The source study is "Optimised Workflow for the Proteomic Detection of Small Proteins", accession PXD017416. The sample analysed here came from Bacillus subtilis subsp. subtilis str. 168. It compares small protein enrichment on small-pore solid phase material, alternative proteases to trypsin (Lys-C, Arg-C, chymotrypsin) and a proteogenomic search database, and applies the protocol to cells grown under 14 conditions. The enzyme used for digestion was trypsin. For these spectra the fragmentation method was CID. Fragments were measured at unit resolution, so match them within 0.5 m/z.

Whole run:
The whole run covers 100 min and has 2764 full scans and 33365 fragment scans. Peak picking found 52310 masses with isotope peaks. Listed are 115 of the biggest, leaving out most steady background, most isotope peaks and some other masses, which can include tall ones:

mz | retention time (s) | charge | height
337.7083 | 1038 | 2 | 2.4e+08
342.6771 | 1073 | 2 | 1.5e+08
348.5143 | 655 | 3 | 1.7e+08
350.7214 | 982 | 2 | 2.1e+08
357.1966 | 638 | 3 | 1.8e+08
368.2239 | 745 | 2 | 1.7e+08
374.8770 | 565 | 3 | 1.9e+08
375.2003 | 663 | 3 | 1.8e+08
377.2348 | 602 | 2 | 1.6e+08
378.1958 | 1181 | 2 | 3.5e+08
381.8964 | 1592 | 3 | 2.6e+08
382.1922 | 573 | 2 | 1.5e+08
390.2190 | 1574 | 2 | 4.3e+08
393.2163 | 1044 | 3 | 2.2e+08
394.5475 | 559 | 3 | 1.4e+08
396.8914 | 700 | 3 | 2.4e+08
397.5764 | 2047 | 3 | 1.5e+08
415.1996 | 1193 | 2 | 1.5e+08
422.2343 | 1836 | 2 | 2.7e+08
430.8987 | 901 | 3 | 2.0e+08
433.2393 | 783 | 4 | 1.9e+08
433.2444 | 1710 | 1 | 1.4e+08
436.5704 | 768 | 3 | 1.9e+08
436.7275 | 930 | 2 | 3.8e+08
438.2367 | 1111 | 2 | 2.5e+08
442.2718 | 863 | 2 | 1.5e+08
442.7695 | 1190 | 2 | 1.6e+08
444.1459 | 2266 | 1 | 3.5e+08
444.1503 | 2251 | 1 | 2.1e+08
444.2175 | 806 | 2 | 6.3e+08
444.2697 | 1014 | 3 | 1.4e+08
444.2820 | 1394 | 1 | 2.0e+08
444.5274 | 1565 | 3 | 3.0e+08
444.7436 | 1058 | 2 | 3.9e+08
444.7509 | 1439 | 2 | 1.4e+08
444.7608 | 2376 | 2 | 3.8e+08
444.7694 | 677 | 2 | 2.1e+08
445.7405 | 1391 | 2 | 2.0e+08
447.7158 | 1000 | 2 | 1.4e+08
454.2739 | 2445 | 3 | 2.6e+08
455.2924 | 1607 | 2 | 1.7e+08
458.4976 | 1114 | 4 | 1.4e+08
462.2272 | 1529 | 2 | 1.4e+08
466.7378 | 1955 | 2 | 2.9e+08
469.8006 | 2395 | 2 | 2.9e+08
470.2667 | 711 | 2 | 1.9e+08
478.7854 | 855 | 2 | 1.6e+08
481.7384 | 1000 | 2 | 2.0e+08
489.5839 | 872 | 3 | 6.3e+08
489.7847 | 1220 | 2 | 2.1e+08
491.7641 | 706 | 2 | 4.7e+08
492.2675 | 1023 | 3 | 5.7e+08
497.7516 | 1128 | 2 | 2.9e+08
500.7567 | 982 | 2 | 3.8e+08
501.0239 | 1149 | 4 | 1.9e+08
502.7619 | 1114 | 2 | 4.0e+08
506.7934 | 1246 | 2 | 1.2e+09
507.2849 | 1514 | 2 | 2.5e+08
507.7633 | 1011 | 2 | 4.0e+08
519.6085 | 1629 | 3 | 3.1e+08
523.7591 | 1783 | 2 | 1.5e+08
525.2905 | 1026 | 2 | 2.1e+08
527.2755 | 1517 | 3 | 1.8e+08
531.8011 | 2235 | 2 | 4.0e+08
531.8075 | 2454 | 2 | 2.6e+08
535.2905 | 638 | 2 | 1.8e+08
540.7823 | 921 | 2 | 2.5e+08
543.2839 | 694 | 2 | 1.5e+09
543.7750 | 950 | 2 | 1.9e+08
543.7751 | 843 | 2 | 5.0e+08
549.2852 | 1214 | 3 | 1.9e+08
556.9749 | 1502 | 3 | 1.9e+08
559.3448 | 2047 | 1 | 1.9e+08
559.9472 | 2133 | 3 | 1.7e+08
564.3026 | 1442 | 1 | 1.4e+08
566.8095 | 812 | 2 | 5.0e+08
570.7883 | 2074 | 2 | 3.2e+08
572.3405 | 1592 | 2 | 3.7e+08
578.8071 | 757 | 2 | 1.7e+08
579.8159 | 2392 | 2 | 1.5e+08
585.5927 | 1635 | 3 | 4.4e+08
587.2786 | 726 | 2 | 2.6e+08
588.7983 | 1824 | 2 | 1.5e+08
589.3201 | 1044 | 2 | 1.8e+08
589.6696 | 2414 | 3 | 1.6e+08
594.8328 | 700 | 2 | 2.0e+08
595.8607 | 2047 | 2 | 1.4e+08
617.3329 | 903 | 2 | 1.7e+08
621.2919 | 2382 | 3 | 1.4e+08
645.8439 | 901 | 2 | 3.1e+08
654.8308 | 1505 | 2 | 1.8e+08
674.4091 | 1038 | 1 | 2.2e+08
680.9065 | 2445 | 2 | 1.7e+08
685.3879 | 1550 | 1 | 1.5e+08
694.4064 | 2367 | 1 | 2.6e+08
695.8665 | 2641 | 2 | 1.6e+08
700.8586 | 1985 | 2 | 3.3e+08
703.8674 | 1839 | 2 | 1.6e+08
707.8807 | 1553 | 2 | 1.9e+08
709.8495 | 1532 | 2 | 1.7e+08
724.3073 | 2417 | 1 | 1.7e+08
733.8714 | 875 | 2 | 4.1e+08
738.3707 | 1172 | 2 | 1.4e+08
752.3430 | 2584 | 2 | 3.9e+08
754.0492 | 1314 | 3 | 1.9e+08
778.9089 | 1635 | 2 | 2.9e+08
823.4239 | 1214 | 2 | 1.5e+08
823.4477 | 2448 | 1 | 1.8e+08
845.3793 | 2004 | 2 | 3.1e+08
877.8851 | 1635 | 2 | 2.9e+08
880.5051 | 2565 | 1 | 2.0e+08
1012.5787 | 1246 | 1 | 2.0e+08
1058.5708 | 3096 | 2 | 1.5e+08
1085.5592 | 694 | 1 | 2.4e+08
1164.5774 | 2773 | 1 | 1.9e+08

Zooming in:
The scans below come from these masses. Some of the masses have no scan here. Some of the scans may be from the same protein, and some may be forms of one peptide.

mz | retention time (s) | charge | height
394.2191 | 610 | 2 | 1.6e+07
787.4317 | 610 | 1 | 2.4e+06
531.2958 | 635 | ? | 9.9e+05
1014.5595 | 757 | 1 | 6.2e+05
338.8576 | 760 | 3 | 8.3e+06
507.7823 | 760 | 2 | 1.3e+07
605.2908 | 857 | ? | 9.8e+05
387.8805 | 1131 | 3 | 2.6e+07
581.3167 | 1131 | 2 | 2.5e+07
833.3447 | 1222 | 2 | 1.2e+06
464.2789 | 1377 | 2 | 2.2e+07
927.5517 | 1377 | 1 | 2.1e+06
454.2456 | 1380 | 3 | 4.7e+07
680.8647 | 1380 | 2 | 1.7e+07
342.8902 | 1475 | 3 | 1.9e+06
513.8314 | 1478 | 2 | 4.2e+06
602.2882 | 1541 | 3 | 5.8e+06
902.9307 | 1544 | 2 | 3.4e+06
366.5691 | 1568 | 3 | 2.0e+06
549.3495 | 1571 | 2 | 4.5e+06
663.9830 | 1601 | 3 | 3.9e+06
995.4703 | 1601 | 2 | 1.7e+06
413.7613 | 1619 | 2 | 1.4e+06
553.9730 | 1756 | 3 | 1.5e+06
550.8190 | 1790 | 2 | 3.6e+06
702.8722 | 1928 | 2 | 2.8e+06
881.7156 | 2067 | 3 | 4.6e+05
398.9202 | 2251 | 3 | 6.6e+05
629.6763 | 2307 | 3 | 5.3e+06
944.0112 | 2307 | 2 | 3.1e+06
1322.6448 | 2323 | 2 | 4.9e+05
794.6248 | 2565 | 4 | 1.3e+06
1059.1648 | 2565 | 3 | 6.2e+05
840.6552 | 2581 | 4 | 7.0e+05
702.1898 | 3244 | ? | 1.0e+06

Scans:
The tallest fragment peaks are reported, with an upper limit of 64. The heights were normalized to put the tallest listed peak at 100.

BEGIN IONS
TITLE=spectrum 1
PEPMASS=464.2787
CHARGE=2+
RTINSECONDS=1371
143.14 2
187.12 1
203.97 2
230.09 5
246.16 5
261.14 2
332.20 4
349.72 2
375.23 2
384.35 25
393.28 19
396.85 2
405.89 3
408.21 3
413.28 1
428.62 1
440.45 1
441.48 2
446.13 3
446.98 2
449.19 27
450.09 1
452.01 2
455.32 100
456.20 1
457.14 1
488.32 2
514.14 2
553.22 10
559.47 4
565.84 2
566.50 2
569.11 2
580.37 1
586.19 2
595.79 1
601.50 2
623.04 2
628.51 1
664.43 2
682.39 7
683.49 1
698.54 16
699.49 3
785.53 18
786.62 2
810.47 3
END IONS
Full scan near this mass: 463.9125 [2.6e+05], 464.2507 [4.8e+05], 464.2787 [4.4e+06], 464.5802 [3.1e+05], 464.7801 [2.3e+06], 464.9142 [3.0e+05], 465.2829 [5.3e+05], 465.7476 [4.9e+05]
Match: AASPIIEKV
Assignment confidence: 99%
Competing matches: none close
Labelled peaks: 455.32 (prec-H2O^2); 384.35 (y7-H2O^2); 393.28 (y7^2); 785.53 (y7); 698.54 (y6); 553.22 (b6); 682.39 (b7); 230.09 (b3); 246.16 (y2); 810.47 (b8); 699.49 (y6 iso1); 664.43 (b7-H2O); 375.23 (y3); 488.32 (y4); 786.62 (y7 iso1); 683.49 (b7 iso1)

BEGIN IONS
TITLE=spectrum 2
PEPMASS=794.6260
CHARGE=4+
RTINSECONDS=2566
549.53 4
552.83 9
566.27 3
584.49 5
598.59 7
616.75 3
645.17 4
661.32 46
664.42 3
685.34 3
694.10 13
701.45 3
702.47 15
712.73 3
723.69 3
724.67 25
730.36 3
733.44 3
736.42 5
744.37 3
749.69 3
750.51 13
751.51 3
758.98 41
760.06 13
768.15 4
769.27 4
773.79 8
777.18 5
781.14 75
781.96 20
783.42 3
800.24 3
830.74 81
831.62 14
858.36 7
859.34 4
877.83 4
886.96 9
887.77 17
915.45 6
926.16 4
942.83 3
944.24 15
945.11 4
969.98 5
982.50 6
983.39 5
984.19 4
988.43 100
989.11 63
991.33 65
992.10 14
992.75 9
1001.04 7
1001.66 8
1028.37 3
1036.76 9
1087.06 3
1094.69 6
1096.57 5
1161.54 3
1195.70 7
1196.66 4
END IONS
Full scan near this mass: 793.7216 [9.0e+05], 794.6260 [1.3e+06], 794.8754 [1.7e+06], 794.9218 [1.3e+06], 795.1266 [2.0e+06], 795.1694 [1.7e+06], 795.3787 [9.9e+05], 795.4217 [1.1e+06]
Match: NAEHNYEMDANNLVISQAFVDEGPTLKR
Assignment confidence: 99%
Competing matches: none close
Labelled peaks: 830.74 (y15^2); 781.14 (y14^2); 758.98 (b13^2); 724.67 (y13^2); 944.24 (y17^2); 702.47 (b12^2); 886.96 (y16^2); 1036.76 (y19^2); 552.83 (b9^2); 773.79 (y21^3); 858.36 (b7); 915.45 (y8); 859.34 (b7 iso1); 566.27 (b5); 1161.54 (y10)

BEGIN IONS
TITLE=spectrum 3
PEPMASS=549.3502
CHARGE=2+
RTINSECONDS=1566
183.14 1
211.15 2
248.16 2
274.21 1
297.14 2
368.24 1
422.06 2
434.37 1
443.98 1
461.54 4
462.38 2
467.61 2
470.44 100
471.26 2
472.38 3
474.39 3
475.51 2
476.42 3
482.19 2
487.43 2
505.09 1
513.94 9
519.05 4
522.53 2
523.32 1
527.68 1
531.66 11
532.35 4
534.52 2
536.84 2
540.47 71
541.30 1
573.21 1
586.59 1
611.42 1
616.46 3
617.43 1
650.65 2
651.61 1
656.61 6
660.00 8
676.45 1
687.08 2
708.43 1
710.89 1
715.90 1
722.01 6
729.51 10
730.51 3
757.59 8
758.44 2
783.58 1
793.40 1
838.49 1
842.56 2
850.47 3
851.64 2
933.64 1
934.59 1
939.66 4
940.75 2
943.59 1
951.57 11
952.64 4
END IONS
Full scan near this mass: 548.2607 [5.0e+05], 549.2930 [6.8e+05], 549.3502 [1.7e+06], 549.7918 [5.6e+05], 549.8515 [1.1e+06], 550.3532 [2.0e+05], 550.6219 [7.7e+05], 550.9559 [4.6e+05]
Match: ASPIIEKVLK
Assignment confidence: 99%
Competing matches: none close
Labelled peaks: 470.44 (y8^2); 540.47 (prec-H2O^2); 951.57 (b9); 729.51 (y6); 513.94 (y9^2); 952.64 (b9 iso1); 939.66 (y8); 730.51 (y6 iso1); 616.46 (y5); 476.42 (b9^2); 487.43 (y4); 940.75 (y8 iso1); 842.56 (y7); 617.43 (y5 iso1)

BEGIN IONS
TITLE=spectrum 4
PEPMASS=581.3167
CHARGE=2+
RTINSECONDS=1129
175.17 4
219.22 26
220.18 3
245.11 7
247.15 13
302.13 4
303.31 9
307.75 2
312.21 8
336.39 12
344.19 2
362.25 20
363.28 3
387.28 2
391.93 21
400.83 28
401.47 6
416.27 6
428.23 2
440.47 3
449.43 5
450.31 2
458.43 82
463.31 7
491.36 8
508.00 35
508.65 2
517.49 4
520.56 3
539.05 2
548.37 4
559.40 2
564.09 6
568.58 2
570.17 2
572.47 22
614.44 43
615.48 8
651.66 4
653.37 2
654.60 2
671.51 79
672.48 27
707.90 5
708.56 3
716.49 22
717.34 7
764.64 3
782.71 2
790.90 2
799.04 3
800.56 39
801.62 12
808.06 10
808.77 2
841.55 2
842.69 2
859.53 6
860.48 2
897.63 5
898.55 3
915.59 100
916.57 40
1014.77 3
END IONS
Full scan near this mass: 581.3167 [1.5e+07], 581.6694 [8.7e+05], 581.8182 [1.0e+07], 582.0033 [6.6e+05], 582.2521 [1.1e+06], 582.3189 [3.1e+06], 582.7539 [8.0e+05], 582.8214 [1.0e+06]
Match: FVDEGPTLKR
Assignment confidence: 99%
Competing matches: none close
Labelled peaks: 915.59 (y8); 458.43 (y8^2); 671.51 (y6); 614.44 (y5); 916.57 (y8 iso1); 800.56 (y7); 508.00 (y9^2); 400.83 (y7^2); 672.48 (y6 iso1); 219.22 (a2); 572.47 (prec-H2O^2); 391.93 (y7-H2O^2); 362.25 (b3); 247.15 (b2); 336.39 (y6^2); 801.62 (y7 iso1); 303.31 (y2); 615.48 (y5 iso1); 491.36 (b4); 463.31 (a4); 859.53 (b8); 416.27 (y3); 897.63 (y8-H2O); 175.17 (y1); 517.49 (y4); 548.37 (b5); 1014.77 (y9); 363.28 (b3 iso1); 860.48 (b8 iso1); 841.55 (b8-H2O)

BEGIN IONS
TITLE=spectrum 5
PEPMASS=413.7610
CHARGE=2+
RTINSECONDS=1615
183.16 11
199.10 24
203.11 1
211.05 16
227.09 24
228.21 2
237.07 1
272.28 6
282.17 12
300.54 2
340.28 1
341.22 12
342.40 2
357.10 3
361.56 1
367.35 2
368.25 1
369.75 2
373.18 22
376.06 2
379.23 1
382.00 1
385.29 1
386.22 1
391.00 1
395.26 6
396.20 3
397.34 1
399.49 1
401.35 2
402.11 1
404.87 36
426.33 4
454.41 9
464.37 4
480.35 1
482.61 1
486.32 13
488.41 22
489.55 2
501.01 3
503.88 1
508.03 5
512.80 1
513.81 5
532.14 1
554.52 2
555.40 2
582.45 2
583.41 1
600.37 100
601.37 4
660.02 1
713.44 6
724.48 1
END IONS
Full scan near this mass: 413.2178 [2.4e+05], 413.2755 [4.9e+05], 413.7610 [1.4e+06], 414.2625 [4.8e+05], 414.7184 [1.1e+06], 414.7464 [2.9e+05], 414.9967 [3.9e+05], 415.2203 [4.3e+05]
Match: ILNLTPR
Assignment confidence: 99%
Competing matches: none close
Labelled peaks: 600.37 (y5); 404.87 (prec-H2O^2); 227.09 (b2); 199.10 (a2); 373.18 (y3); 486.32 (y4); 341.22 (b3); 454.41 (b4); 713.44 (y6); 272.28 (y2); 601.37 (y5 iso1); 426.33 (a4); 555.40 (b5)

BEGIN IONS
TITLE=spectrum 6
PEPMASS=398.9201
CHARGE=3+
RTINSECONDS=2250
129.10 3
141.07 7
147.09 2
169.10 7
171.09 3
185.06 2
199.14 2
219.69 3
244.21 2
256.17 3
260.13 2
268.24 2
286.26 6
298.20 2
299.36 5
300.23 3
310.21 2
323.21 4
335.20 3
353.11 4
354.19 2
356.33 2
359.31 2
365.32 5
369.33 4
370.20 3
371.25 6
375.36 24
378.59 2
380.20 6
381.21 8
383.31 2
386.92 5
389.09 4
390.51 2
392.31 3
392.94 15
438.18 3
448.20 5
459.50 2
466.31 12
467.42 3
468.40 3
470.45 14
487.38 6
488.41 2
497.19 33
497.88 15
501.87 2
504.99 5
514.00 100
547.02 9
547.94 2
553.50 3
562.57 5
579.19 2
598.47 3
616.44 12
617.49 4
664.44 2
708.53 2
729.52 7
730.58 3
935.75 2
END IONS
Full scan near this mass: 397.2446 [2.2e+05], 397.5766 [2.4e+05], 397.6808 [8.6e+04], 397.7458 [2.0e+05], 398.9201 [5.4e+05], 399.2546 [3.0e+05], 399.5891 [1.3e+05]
Relative to scan 3, the neutral mass is about 97.05 Da heavier. Shared peaks include scan 3's y4, y5, y6, y8^2 and y9^2.
Match: (+26.02)-AASPIIEKVLK
Assignment confidence: 85%
Competing matches: something unlisted (confidence 15%)
Labelled peaks: 514.00 (y9^2); 392.94 (prec-H2O^3); 470.45 (y8^2); 466.31 (b5); 616.44 (y5); 729.52 (y6); 141.07 (a2); 169.10 (b2); 487.38 (y4); 365.32 (y6^2); 617.49 (y5 iso1); 256.17 (b3); 598.47 (y5-H2O); 468.40 (b9^2); 730.58 (y6 iso1); 335.20 (b4-H2O); 467.42 (b5 iso1); 359.31 (y3); 488.41 (y4 iso1); 147.09 (y1)

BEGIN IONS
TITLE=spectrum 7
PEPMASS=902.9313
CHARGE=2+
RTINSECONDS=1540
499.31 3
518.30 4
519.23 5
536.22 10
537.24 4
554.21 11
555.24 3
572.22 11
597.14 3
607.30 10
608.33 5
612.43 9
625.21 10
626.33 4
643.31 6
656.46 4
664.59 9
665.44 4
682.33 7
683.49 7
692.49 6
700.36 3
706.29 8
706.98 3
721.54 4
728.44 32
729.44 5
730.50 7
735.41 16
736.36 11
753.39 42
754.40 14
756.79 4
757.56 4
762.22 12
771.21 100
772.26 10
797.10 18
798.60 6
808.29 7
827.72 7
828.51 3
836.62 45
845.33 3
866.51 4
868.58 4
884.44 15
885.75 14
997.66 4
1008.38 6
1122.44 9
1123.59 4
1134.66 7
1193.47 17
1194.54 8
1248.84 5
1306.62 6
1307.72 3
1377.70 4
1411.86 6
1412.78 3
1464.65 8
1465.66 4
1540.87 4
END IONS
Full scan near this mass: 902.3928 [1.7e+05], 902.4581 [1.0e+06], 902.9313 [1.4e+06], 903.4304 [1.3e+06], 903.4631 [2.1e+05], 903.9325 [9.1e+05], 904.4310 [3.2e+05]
Match: VLKSAIANAEHNYEMD
Assignment confidence: 99%
Competing matches: none close
Labelled peaks: 771.21 (b14^2); 836.62 (b15^2); 797.10 (y14^2); 1193.47 (y10); 1122.44 (y9); 612.43 (b6); 1464.65 (y13); 1194.54 (y10 iso1); 683.49 (b7); 1134.66 (b11); 808.29 (y6); 1008.38 (y8); 1411.86 (b13); 1306.62 (y11); 1248.84 (b12); 1377.70 (y12); 1465.66 (y13 iso1); 997.66 (b10); 1123.59 (y9 iso1); 868.58 (b9); 1540.87 (b14); 499.31 (b5); 1412.78 (b13 iso1); 1307.72 (y11 iso1)

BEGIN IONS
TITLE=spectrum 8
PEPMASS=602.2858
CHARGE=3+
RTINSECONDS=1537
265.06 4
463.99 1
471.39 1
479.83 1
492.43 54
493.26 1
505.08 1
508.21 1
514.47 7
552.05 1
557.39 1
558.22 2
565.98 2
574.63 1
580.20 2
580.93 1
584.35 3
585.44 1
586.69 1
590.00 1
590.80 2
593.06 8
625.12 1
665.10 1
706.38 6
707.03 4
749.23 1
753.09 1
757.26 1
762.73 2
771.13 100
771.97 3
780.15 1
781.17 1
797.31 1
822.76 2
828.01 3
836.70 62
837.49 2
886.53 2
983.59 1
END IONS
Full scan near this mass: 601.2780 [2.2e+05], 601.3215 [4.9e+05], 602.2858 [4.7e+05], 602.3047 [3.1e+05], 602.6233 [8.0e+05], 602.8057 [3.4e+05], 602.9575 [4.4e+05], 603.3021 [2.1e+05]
Match: VLKSAIANAEHNYEMD
Assignment confidence: 65%
Competing matches: something unlisted (confidence 35%)
Labelled peaks: 771.13 (b14^2); 836.70 (b15^2); 514.47 (b14^3); 706.38 (b13^2); 265.06 (y2); 584.35 (a6); 558.22 (b15^3)

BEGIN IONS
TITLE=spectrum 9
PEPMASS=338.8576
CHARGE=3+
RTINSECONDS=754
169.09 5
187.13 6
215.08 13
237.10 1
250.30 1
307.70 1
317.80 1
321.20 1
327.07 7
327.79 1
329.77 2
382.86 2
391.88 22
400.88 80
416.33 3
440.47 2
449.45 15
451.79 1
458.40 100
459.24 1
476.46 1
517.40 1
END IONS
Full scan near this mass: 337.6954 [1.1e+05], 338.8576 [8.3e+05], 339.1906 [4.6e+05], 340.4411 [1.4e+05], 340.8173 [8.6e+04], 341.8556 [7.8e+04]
Relative to scan 4, the neutral mass is about 147.07 Da lighter. Shared peaks include scan 4's y3, y7^2 and y8^2. Shifted by that mass: scan 4's b3 to 215.08 (b2 here).
Match: VDEGPTLKR
Assignment confidence: 99%
Competing matches: none close
Labelled peaks: 458.40 (y8^2); 400.88 (y7^2); 391.88 (y7-H2O^2); 449.45 (y8-H2O^2); 215.08 (b2); 187.13 (a2); 416.33 (y3)

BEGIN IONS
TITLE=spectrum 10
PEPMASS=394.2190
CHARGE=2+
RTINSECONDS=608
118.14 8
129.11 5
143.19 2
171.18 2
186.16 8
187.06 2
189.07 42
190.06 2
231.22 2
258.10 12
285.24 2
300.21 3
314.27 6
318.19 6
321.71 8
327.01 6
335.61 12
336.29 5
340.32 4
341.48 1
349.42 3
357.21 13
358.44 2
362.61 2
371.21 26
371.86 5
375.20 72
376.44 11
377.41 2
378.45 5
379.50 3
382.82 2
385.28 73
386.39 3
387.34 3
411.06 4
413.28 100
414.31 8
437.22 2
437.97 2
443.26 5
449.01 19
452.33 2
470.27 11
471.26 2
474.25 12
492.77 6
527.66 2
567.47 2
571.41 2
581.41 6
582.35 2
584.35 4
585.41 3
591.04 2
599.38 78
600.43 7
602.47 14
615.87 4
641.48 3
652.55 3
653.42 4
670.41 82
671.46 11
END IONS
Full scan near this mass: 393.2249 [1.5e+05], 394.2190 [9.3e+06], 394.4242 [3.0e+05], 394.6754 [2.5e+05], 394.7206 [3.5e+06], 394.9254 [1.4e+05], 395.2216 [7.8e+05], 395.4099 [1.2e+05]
Match: GKQVGEAV
Assignment confidence: 99%
Competing matches: none close
Labelled peaks: 413.28 (b4); 670.41 (b7); 599.38 (b6); 385.28 (prec-H2O^2); 375.20 (y4); 189.07 (y2); 602.47 (y6); 474.25 (y5); 470.27 (b5); 671.46 (b7 iso1); 414.31 (b4 iso1); 118.14 (y1); 186.16 (b2); 600.43 (b6 iso1); 581.41 (b6-H2O); 314.27 (b3); 318.19 (y3); 653.42 (b7-NH3); 584.35 (y6-H2O); 452.33 (b5-H2O); 471.26 (b5 iso1)

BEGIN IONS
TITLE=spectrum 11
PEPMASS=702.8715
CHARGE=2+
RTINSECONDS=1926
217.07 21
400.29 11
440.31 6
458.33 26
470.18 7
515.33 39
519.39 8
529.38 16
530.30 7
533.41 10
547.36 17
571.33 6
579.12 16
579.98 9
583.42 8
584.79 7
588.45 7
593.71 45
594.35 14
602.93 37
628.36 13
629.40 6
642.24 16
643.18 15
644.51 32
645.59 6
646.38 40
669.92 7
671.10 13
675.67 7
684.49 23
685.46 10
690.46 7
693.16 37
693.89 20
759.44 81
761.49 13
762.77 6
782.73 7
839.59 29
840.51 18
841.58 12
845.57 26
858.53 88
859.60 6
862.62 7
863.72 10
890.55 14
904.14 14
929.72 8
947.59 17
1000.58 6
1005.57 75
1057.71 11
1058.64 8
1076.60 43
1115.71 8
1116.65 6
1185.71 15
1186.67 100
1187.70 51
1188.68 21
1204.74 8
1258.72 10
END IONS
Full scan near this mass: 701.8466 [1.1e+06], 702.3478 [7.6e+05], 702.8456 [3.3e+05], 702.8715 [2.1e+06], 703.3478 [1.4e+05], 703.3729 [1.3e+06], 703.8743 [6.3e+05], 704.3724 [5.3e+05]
Match: ISQAFVDEGPTLK
Assignment confidence: 99%
Competing matches: none close
Labelled peaks: 858.53 (y8); 759.44 (y7); 1005.57 (y9); 1076.60 (y10); 646.38 (b6); 515.33 (y5); 602.93 (y11^2); 644.51 (y6); 458.33 (y4); 693.89 (prec-H2O^2); 547.36 (b5); 947.59 (b9); 529.38 (b5-H2O); 890.55 (b8); 628.36 (b6-H2O); 761.49 (b7); 400.29 (b4); 1258.72 (b12); 519.39 (a5); 1204.74 (y11); 440.31 (y4-H2O); 645.59 (y6 iso1); 859.60 (y8 iso1)

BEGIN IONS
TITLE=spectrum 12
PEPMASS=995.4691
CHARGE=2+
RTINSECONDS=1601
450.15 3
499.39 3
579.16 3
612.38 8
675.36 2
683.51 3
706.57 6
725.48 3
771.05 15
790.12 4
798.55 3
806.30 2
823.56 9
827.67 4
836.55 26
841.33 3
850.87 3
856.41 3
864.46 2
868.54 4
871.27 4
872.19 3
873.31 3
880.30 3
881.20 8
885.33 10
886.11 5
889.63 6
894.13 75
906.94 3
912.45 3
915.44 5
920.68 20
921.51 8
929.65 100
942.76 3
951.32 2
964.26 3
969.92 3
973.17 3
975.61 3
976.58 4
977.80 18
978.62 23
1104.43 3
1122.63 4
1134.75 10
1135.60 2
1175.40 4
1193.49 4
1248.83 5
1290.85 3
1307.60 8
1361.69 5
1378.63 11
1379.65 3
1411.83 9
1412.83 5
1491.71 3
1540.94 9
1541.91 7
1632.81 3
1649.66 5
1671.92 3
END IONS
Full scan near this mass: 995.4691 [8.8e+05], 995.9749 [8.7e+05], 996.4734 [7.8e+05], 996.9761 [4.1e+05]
Against scan 7, the neutral mass is about 185.08 Da heavier. The peaks in common include scan 7's b7, b9, b11, b12, b13, b14, b14^2 and b15^2. Moved by the same mass: that scan's y8 to 1193.49 (y10 here), y9 to 1307.60 (y11 here), y10 to 1378.63 (y12 here), y11 to 1491.71 (y13 here), y13 to 1649.66 (y15 here).
Match: VLKSAIANAEHNYEMDAN
Assignment confidence: 99%
Competing matches: none close
Labelled peaks: 929.65 (b17^2); 894.13 (b16^2); 836.55 (b15^2); 920.68 (b17-H2O^2); 771.05 (b14^2); 1378.63 (y12); 1134.75 (b11); 1540.94 (b14); 1411.83 (b13); 1307.60 (y11); 612.38 (b6); 1541.91 (b14 iso1); 889.63 (y16^2); 1361.69 (y12-NH3); 1248.83 (b12); 1649.66 (y15); 1412.83 (b13 iso1); 1122.63 (y9); 1193.49 (y10); 868.54 (b9); 1175.40 (y10-H2O); 976.58 (y8-NH3); 1632.81 (y15-NH3); 1379.65 (y12 iso1); 450.15 (y4); 1491.71 (y13); 499.39 (b5); 1671.92 (b15); 579.16 (y5); 683.51 (b7); 1104.43 (y9-H2O); 856.41 (y7); 725.48 (y6-NH3); 1135.60 (b11 iso1)

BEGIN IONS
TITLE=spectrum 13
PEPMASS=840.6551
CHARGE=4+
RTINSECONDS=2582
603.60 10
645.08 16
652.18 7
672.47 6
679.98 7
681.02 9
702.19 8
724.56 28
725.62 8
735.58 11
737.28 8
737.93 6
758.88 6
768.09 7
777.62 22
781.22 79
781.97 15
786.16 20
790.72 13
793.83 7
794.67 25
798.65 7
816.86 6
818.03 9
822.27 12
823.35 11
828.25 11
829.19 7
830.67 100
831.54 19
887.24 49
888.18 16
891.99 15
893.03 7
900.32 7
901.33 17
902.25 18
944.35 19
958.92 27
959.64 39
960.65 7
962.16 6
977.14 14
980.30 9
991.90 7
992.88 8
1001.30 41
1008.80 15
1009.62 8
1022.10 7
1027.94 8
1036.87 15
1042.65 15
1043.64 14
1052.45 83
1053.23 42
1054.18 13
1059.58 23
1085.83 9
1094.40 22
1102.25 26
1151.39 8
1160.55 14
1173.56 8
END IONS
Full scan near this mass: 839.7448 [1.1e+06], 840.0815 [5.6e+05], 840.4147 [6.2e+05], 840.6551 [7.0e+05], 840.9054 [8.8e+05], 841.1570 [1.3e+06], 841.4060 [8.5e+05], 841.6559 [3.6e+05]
Against scan 2, this peptide measures about 184.12 Da heavier. The peaks in common include scan 2's y13^2, y14^2, y15^2, y16^2, y17^2 and y19^2. Shifted by that mass: that scan's b7 to 1042.65 (b9 here).
Match: IANAEHNYEMDANNLVISQAFVDEGPTLKR
Assignment confidence: 90%
Competing matches: none close
Labelled peaks: 830.67 (y15^2); 781.22 (y14^2); 887.24 (y16^2); 1001.30 (y18^2); 724.56 (y13^2); 1094.40 (y20^2); 944.35 (y17^2); 1042.65 (b9); 1036.87 (y19^2); 1173.56 (b10 or b21^2); 737.28 (b13^2); 900.32 (b16^2)

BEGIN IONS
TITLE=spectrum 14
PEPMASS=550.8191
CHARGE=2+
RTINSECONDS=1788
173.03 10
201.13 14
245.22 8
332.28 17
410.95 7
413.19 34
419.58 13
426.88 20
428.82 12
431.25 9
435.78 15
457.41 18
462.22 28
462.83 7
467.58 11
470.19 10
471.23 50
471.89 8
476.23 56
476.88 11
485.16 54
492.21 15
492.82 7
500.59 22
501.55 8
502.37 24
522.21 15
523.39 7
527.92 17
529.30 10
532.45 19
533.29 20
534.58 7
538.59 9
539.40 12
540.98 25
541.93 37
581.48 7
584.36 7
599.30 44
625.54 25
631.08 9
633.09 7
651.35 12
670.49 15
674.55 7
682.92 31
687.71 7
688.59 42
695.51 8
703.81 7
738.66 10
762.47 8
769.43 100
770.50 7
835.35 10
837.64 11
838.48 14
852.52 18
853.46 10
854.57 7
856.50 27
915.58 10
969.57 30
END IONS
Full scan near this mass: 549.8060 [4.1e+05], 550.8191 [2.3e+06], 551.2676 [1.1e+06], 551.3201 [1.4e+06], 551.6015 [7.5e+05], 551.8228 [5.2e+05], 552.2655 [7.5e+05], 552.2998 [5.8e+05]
Against scan 10, this peptide measures about 313.20 Da heavier. Shared peaks include scan 10's b4, b5, b6 and b7. Moved by the same mass: scan 10's y1 to 431.25 (y4 here), y2 to 502.37 (y5 here), y4 to 688.59 (y7 here), y6 to 915.58 (y9 here).
Match: GKQVGEAVSIL
Assignment confidence: 99%
Competing matches: none close
Labelled peaks: 769.43 (b8); 599.30 (b6); 688.59 (y7); 541.93 (prec-H2O^2); 413.19 (b4); 969.57 (b10); 856.50 (b9); 502.37 (y5); 332.28 (y3); 670.49 (b7); 838.48 (b9-H2O); 428.82 (b9^2); 470.19 (b5); 915.58 (y9); 431.25 (y4); 245.22 (y2); 770.50 (b8 iso1); 581.48 (b6-H2O)

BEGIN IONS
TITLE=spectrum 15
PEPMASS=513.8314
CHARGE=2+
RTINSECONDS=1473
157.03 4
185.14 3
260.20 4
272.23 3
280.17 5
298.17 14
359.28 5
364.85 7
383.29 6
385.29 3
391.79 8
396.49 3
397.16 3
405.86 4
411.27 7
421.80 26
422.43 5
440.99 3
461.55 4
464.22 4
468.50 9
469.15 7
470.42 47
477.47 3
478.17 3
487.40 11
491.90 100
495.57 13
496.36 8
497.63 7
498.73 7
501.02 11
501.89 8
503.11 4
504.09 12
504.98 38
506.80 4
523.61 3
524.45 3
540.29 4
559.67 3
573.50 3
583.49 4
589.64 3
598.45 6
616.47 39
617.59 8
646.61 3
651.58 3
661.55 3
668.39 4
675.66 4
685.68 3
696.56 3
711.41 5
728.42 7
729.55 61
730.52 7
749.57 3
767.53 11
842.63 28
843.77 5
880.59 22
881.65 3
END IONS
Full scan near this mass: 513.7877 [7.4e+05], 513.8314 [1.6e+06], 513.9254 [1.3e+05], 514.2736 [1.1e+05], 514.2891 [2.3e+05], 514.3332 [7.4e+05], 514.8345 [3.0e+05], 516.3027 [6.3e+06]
Compared with scan 3, this peptide measures about 71.04 Da lighter. The peaks in common include scan 3's y4, y5, y6, y7 and y8^2. Moved by the same mass: that scan's b9 to 880.59 (b8 here).
Match: SPIIEKVLK
Assignment confidence: 99%
Competing matches: none close
Labelled peaks: 729.55 (y6); 470.42 (y8^2); 616.47 (y5); 504.98 (prec-H2O^2); 842.63 (y7); 421.80 (y7^2); 880.59 (b8); 298.17 (b3); 767.53 (b7); 487.40 (y4); 617.59 (y5 iso1); 411.27 (b4); 730.52 (y6 iso1); 383.29 (a4); 598.45 (y5-H2O); 359.28 (y3); 280.17 (b3-H2O); 843.77 (y7 iso1); 260.20 (y2); 540.29 (b5); 668.39 (b6); 749.57 (b7-H2O); 881.65 (b8 iso1); 185.14 (b2)

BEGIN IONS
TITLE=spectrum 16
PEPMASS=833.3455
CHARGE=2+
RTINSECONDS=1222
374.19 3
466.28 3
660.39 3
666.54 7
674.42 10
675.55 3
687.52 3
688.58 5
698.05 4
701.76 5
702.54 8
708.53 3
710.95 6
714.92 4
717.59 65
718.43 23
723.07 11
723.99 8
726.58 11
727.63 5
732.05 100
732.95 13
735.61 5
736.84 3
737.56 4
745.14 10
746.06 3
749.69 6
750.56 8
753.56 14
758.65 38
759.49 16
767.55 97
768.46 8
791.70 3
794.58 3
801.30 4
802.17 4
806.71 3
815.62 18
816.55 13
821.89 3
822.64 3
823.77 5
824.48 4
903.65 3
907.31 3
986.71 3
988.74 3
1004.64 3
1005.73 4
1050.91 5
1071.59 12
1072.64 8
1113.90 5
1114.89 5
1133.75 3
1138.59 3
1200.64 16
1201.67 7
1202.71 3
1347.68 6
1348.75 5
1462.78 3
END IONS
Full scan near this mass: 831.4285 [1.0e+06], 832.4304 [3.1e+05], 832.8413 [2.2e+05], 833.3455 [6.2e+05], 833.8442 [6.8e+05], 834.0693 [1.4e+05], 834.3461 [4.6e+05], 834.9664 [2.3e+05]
Compared with scan 12, the neutral mass is about 324.25 Da lighter. Moved by the same mass, divided by the ion's charge: scan 12's b15 to 1347.68 (b12 here), b15^2 to 674.42 (b12^2 here), b16^2 to 732.05 (b13^2 here), b17^2 to 767.55 (b14^2 here).
Match: SAIANAEHNYEM(+15.99)DAN
Assignment confidence: 95%
Competing matches: none close
Labelled peaks: 732.05 (b13^2); 767.55 (b14^2); 758.65 (y6 or b14-H2O^2); 1200.64 (b11); 1071.59 (b10); 723.07 (b13-H2O^2); 674.42 (b12^2); 1072.64 (b10 iso1); 1201.67 (b11 iso1); 1347.68 (b12); 1348.75 (b12 iso1); 698.05 (y12^2); 824.48 (prec-H2O^2); 1462.78 (b13); 794.58 (b8); 466.28 (y4); 1138.59 (y9)

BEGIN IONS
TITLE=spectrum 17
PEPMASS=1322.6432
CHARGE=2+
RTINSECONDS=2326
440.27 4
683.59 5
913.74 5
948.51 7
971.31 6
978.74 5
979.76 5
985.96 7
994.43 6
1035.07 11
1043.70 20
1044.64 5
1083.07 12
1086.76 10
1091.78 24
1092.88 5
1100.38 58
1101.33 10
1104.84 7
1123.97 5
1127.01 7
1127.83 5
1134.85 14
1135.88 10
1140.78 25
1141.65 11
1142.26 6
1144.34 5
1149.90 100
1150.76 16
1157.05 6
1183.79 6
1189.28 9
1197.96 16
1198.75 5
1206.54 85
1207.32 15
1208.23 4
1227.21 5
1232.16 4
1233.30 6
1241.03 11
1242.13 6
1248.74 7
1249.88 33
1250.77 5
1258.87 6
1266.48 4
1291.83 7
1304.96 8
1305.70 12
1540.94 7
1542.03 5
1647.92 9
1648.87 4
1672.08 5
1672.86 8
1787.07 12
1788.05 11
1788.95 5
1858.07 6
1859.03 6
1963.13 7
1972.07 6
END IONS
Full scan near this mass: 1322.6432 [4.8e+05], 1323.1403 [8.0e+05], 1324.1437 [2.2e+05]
Compared with scan 12, the neutral mass is about 654.35 Da heavier. Recurring here: scan 12's b7, b11, b12, b14 and b15. Moved by the same mass: scan 12's y4 to 1104.84 (y10 here).
Match: VLKSAIANAEHNYEMDANNLVISQ
Assignment confidence: 99%
Competing matches: none close
Labelled peaks: 1149.90 (b21^2); 1206.54 (b22^2); 1100.38 (b20^2 or y20-H2O^2); 1249.88 (b23^2); 1140.78 (b21-H2O^2); 1043.70 (b19^2); 1134.85 (b11); 1787.07 (b16); 1241.03 (b23-H2O^2); 1788.05 (b16 iso1); 1135.88 (b11 iso1); 1086.76 (y10-H2O); 1647.92 (y14); 1540.94 (b14); 1248.74 (b12); 1104.84 (y10); 1972.07 (b18); 1859.03 (b17 iso1); 1858.07 (b17); 1542.03 (b14 iso1); 979.76 (b10-H2O); 683.59 (b7); 1672.08 (b15); 1648.87 (y14 iso1)

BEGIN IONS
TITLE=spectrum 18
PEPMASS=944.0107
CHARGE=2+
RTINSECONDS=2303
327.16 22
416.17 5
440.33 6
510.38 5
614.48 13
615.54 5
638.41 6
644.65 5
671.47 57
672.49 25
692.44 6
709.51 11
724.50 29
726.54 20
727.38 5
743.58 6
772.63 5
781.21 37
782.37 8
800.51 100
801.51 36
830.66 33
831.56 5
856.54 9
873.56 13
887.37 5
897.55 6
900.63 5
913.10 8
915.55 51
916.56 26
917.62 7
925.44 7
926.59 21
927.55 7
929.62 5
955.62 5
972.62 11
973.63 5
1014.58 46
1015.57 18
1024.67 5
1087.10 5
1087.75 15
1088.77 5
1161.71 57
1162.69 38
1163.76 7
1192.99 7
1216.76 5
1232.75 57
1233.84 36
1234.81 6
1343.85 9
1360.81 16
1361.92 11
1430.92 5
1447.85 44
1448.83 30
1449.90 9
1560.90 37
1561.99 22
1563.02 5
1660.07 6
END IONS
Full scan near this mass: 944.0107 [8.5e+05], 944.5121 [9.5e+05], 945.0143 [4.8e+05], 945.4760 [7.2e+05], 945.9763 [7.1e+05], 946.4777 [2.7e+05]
Against scan 4, this peptide measures about 725.39 Da heavier. The peaks in common include that scan's y5, y6, y7, y8 and y9. Moved by the same mass: scan 4's b2 to 972.62 (b9 here), b3 to 1087.75 (b10 here), b4 to 1216.76 (b11 here).
Match: NLVISQAFVDEGPTLKR
Assignment confidence: 99%
Competing matches: none close
Labelled peaks: 800.51 (y7); 1161.71 (y10); 671.47 (y6); 1232.75 (y11); 915.55 (y8); 1014.58 (y9); 1447.85 (y13); 1162.69 (y10 iso1); 781.21 (y14^2); 1560.90 (y14); 801.51 (y7 iso1); 1233.84 (y11 iso1); 830.66 (y15^2); 1448.83 (y13 iso1); 724.50 (y13^2); 916.56 (y8 iso1); 672.49 (y6 iso1); 1561.99 (y14 iso1); 327.16 (b3); 726.54 (b7); 1015.57 (y9 iso1); 1360.81 (y12); 1087.75 (b10); 614.48 (y5); 873.56 (b8); 709.51 (b7-NH3); 972.62 (b9); 1361.92 (y12 iso1); 856.54 (b8-NH3); 1343.85 (y12-NH3); 897.55 (y8-H2O); 638.41 (b6-NH3); 1660.07 (y15); 440.33 (b4); 1216.76 (b11); 887.37 (y16^2); 955.62 (b9-NH3); 615.54 (y5 iso1); 1088.77 (b10 iso1); 510.38 (b5-NH3); 727.38 (b7 iso1); 1430.92 (y13-NH3); 973.63 (b9 iso1)

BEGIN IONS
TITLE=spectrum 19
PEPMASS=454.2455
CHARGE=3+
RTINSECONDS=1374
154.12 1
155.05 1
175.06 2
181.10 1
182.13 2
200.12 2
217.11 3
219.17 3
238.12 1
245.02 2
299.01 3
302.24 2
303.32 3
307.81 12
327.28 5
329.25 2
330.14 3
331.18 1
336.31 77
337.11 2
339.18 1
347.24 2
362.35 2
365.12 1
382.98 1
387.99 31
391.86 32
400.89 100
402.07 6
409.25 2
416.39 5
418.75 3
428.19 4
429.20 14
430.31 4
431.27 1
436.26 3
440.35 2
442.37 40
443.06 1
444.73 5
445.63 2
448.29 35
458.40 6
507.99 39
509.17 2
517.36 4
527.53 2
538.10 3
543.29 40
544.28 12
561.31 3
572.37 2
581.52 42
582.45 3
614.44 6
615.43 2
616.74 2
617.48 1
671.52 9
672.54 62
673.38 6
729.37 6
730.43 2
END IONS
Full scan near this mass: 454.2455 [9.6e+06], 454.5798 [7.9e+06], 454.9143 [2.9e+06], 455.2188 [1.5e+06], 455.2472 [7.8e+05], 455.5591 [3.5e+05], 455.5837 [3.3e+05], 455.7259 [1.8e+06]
Against scan 4, the neutral mass is about 199.10 Da heavier. The peaks in common include scan 4's y3, y4, y5, y6, y6^2, y7^2, y8^2 and y9^2. Moved by the same mass: that scan's b3 to 561.31 (b5 here).
Match: QAFVDEGPTLKR
Assignment confidence: 99%
Competing matches: none close
Labelled peaks: 400.89 (y7^2); 336.31 (y6^2); 581.52 (y10^2); 543.29 (b5-H2O); 507.99 (y9^2); 448.29 (prec-H2O^3); 387.99 (y10^3); 429.20 (b4-NH3); 307.81 (y5^2); 544.28 (b5-H2O iso1); 671.52 (y6); 458.40 (y8^2); 614.44 (y5); 729.37 (b7-H2O); 416.39 (y3); 428.19 (b4-H2O); 517.36 (y4); 430.31 (b4-NH3 iso1); 303.32 (y2); 561.31 (b5); 615.43 (y5 iso1); 329.25 (b3-H2O); 730.43 (b7-H2O iso1); 182.13 (b2-H2O)

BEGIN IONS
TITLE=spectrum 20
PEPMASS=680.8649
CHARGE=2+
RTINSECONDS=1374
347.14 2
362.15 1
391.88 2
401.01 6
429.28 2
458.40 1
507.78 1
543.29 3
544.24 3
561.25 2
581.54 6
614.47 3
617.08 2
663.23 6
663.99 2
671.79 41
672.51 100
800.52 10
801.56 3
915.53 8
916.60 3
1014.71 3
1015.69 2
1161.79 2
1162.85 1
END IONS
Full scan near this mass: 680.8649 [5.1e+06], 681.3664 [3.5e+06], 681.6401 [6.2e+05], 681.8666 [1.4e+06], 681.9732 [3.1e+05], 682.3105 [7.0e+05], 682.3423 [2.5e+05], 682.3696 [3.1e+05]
The same neutral mass as scan 19, in a different charge state and at about the same time. The peaks in common include that scan's y5, y7^2 and y10^2.
Match: QAFVDEGPTLKR
Assignment confidence: 99%
Competing matches: none close
Labelled peaks: 671.79 (prec-H2O^2); 800.52 (y7); 915.53 (y8); 401.01 (y7^2); 581.54 (y10^2); 1014.71 (y9); 801.56 (y7 iso1); 543.29 (b5-H2O); 916.60 (y8 iso1); 614.47 (y5); 391.88 (y7-H2O^2); 1015.69 (y9 iso1); 429.28 (b4-NH3)

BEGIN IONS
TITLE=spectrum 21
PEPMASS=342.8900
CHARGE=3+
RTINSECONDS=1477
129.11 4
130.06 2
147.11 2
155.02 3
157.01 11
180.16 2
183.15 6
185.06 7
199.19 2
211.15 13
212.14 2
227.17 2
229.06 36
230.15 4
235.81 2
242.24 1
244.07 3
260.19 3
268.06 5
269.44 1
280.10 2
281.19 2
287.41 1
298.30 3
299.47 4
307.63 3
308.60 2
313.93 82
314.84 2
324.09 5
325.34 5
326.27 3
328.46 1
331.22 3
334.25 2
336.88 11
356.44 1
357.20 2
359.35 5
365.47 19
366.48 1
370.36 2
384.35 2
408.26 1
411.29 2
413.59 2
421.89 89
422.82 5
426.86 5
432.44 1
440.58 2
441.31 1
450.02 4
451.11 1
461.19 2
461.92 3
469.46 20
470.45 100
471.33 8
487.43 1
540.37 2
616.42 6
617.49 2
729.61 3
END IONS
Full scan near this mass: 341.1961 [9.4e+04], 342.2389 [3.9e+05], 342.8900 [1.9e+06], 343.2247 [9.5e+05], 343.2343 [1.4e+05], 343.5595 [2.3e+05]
Same neutral mass as scan 15, in a different charge state and at about the same time. The peaks in common include scan 15's b3, b4, y2, y3, y5, y6, y7^2 and y8^2.
Match: SPIIEKVLK
Assignment confidence: 99%
Competing matches: none close
Labelled peaks: 470.45 (y8^2); 421.89 (y7^2); 313.93 (y8^3); 365.47 (y6^2); 157.01 (a2); 336.88 (prec-H2O^3); 185.06 (b2); 616.42 (y5); 359.35 (y3); 129.11 (y1-H2O); 298.30 (b3); 729.61 (y6); 260.19 (y2); 411.29 (b4); 147.11 (y1); 280.10 (b3-H2O); 617.49 (y5 iso1)

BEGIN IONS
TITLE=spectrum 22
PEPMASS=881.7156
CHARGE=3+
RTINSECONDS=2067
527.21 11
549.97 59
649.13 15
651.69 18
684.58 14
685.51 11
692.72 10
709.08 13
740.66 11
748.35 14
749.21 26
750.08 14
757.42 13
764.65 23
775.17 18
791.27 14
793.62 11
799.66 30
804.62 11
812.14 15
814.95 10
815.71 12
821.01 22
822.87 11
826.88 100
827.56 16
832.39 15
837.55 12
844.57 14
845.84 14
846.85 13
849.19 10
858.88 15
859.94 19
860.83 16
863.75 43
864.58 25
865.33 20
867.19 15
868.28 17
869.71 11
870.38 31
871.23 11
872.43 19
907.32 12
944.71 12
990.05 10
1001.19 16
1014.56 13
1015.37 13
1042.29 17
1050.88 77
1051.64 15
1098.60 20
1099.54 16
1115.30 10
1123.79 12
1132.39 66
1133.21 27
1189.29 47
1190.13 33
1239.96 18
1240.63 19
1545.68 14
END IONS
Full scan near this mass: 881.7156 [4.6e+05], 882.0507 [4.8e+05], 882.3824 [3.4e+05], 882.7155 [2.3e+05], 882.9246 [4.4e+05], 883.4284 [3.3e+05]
Match: FKSHC(+57.02)FYQPTAETC(+57.02)ENVYNTF
Assignment confidence: 99%
Competing matches: none close
Labelled peaks: 826.88 (b20^3); 1050.88 (b17^2); 1132.39 (b18^2); 549.97 (b8^2); 1189.29 (b19^2); 870.38 (b14-H2O^2); 799.66 (b13^2); 749.21 (b12^2 or b18-H2O^3); 1098.60 (b8); 868.28 (y7-H2O); 1099.54 (b8 iso1); 1001.19 (b16^2); 649.13 (b10^2); 1545.68 (y13); 684.58 (b11^2); 757.42 (y6)

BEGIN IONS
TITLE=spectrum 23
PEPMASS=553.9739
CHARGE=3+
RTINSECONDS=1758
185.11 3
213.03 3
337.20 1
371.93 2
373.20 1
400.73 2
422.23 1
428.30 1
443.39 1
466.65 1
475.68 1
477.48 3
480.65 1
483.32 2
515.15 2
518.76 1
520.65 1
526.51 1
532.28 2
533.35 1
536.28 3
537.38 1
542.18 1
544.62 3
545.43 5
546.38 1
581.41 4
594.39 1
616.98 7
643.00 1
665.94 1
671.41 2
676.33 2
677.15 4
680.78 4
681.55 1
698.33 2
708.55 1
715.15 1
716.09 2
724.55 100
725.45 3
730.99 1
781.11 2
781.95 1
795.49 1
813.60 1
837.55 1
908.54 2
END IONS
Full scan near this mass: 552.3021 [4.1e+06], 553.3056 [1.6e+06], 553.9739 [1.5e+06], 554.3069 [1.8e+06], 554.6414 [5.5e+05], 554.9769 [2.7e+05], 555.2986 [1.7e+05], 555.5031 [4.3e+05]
Against scan 18, the neutral mass is about 227.11 Da lighter. Recurring here: that scan's y6, y13^2 and y14^2. Moved by the same mass: scan 18's b4 to 213.03 (b2 here).
Match: VISQAFVDEGPTLKR
Assignment confidence: 99%
Competing matches: none close
Labelled peaks: 724.55 (y13^2); 616.98 (y11^2); 581.41 (y10^2); 680.78 (y12^2); 213.03 (b2); 185.11 (a2); 400.73 (y7^2); 671.41 (y6); 781.11 (y14^2)

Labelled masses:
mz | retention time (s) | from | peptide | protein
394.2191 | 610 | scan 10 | GKQVGEAV | rplV
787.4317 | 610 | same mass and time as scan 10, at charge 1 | GKQVGEAV | rplV
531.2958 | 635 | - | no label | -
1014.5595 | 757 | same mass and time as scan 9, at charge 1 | VDEGPTLKR | rplV
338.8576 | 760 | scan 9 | VDEGPTLKR | rplV
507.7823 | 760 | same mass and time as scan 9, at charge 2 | VDEGPTLKR | rplV
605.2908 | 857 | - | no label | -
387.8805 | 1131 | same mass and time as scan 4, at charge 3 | FVDEGPTLKR | rplV
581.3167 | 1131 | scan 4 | FVDEGPTLKR | rplV
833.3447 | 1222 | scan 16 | SAIANAEHNYEM(+15.99)DAN | rplV
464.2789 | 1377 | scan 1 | AASPIIEKV | rplV
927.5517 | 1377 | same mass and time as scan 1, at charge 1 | AASPIIEKV | rplV
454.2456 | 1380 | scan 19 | QAFVDEGPTLKR | rplV
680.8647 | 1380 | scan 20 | QAFVDEGPTLKR | rplV
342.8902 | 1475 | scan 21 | SPIIEKVLK | rplV
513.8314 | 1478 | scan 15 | SPIIEKVLK | rplV
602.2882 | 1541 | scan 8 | VLKSAIANAEHNYEMD (uncertain) | rplV, if the peptide is right
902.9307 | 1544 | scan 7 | VLKSAIANAEHNYEMD | rplV
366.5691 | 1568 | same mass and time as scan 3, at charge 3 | ASPIIEKVLK | rplV
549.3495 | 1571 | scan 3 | ASPIIEKVLK | rplV
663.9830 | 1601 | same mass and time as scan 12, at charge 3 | VLKSAIANAEHNYEMDAN | rplV
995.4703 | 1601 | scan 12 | VLKSAIANAEHNYEMDAN | rplV
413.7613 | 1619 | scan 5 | ILNLTPR | rplV
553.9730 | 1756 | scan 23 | VISQAFVDEGPTLKR | rplV
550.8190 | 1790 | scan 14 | GKQVGEAVSIL | rplV
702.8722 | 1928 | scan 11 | ISQAFVDEGPTLK | rplV
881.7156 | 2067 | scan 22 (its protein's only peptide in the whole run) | FKSHC(+57.02)FYQPTAETC(+57.02)ENVYNTF | cwlJ (rests on one peptide)
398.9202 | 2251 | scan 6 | (+26.02)-AASPIIEKVLK | rplV
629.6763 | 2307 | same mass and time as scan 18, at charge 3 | NLVISQAFVDEGPTLKR | rplV
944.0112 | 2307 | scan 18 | NLVISQAFVDEGPTLKR | rplV
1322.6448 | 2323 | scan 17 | VLKSAIANAEHNYEMDANNLVISQ | rplV
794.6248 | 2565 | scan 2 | NAEHNYEMDANNLVISQAFVDEGPTLKR | rplV
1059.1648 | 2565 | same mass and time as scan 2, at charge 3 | NAEHNYEMDANNLVISQAFVDEGPTLKR | rplV
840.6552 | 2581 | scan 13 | IANAEHNYEMDANNLVISQAFVDEGPTLKR | rplV
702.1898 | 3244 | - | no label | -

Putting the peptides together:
- Scans 1, 2, 3, 4, 5, 6, 7, 9, 10, 11, 12, 13, 14, 15, 16, 17, 18, 19, 20, 21 and 23: 19 peptides of Large ribosomal subunit protein uL22 (rplV, P42060). These scans cover residues 26-84 of its 113 residues. Scan 8 may belong here too.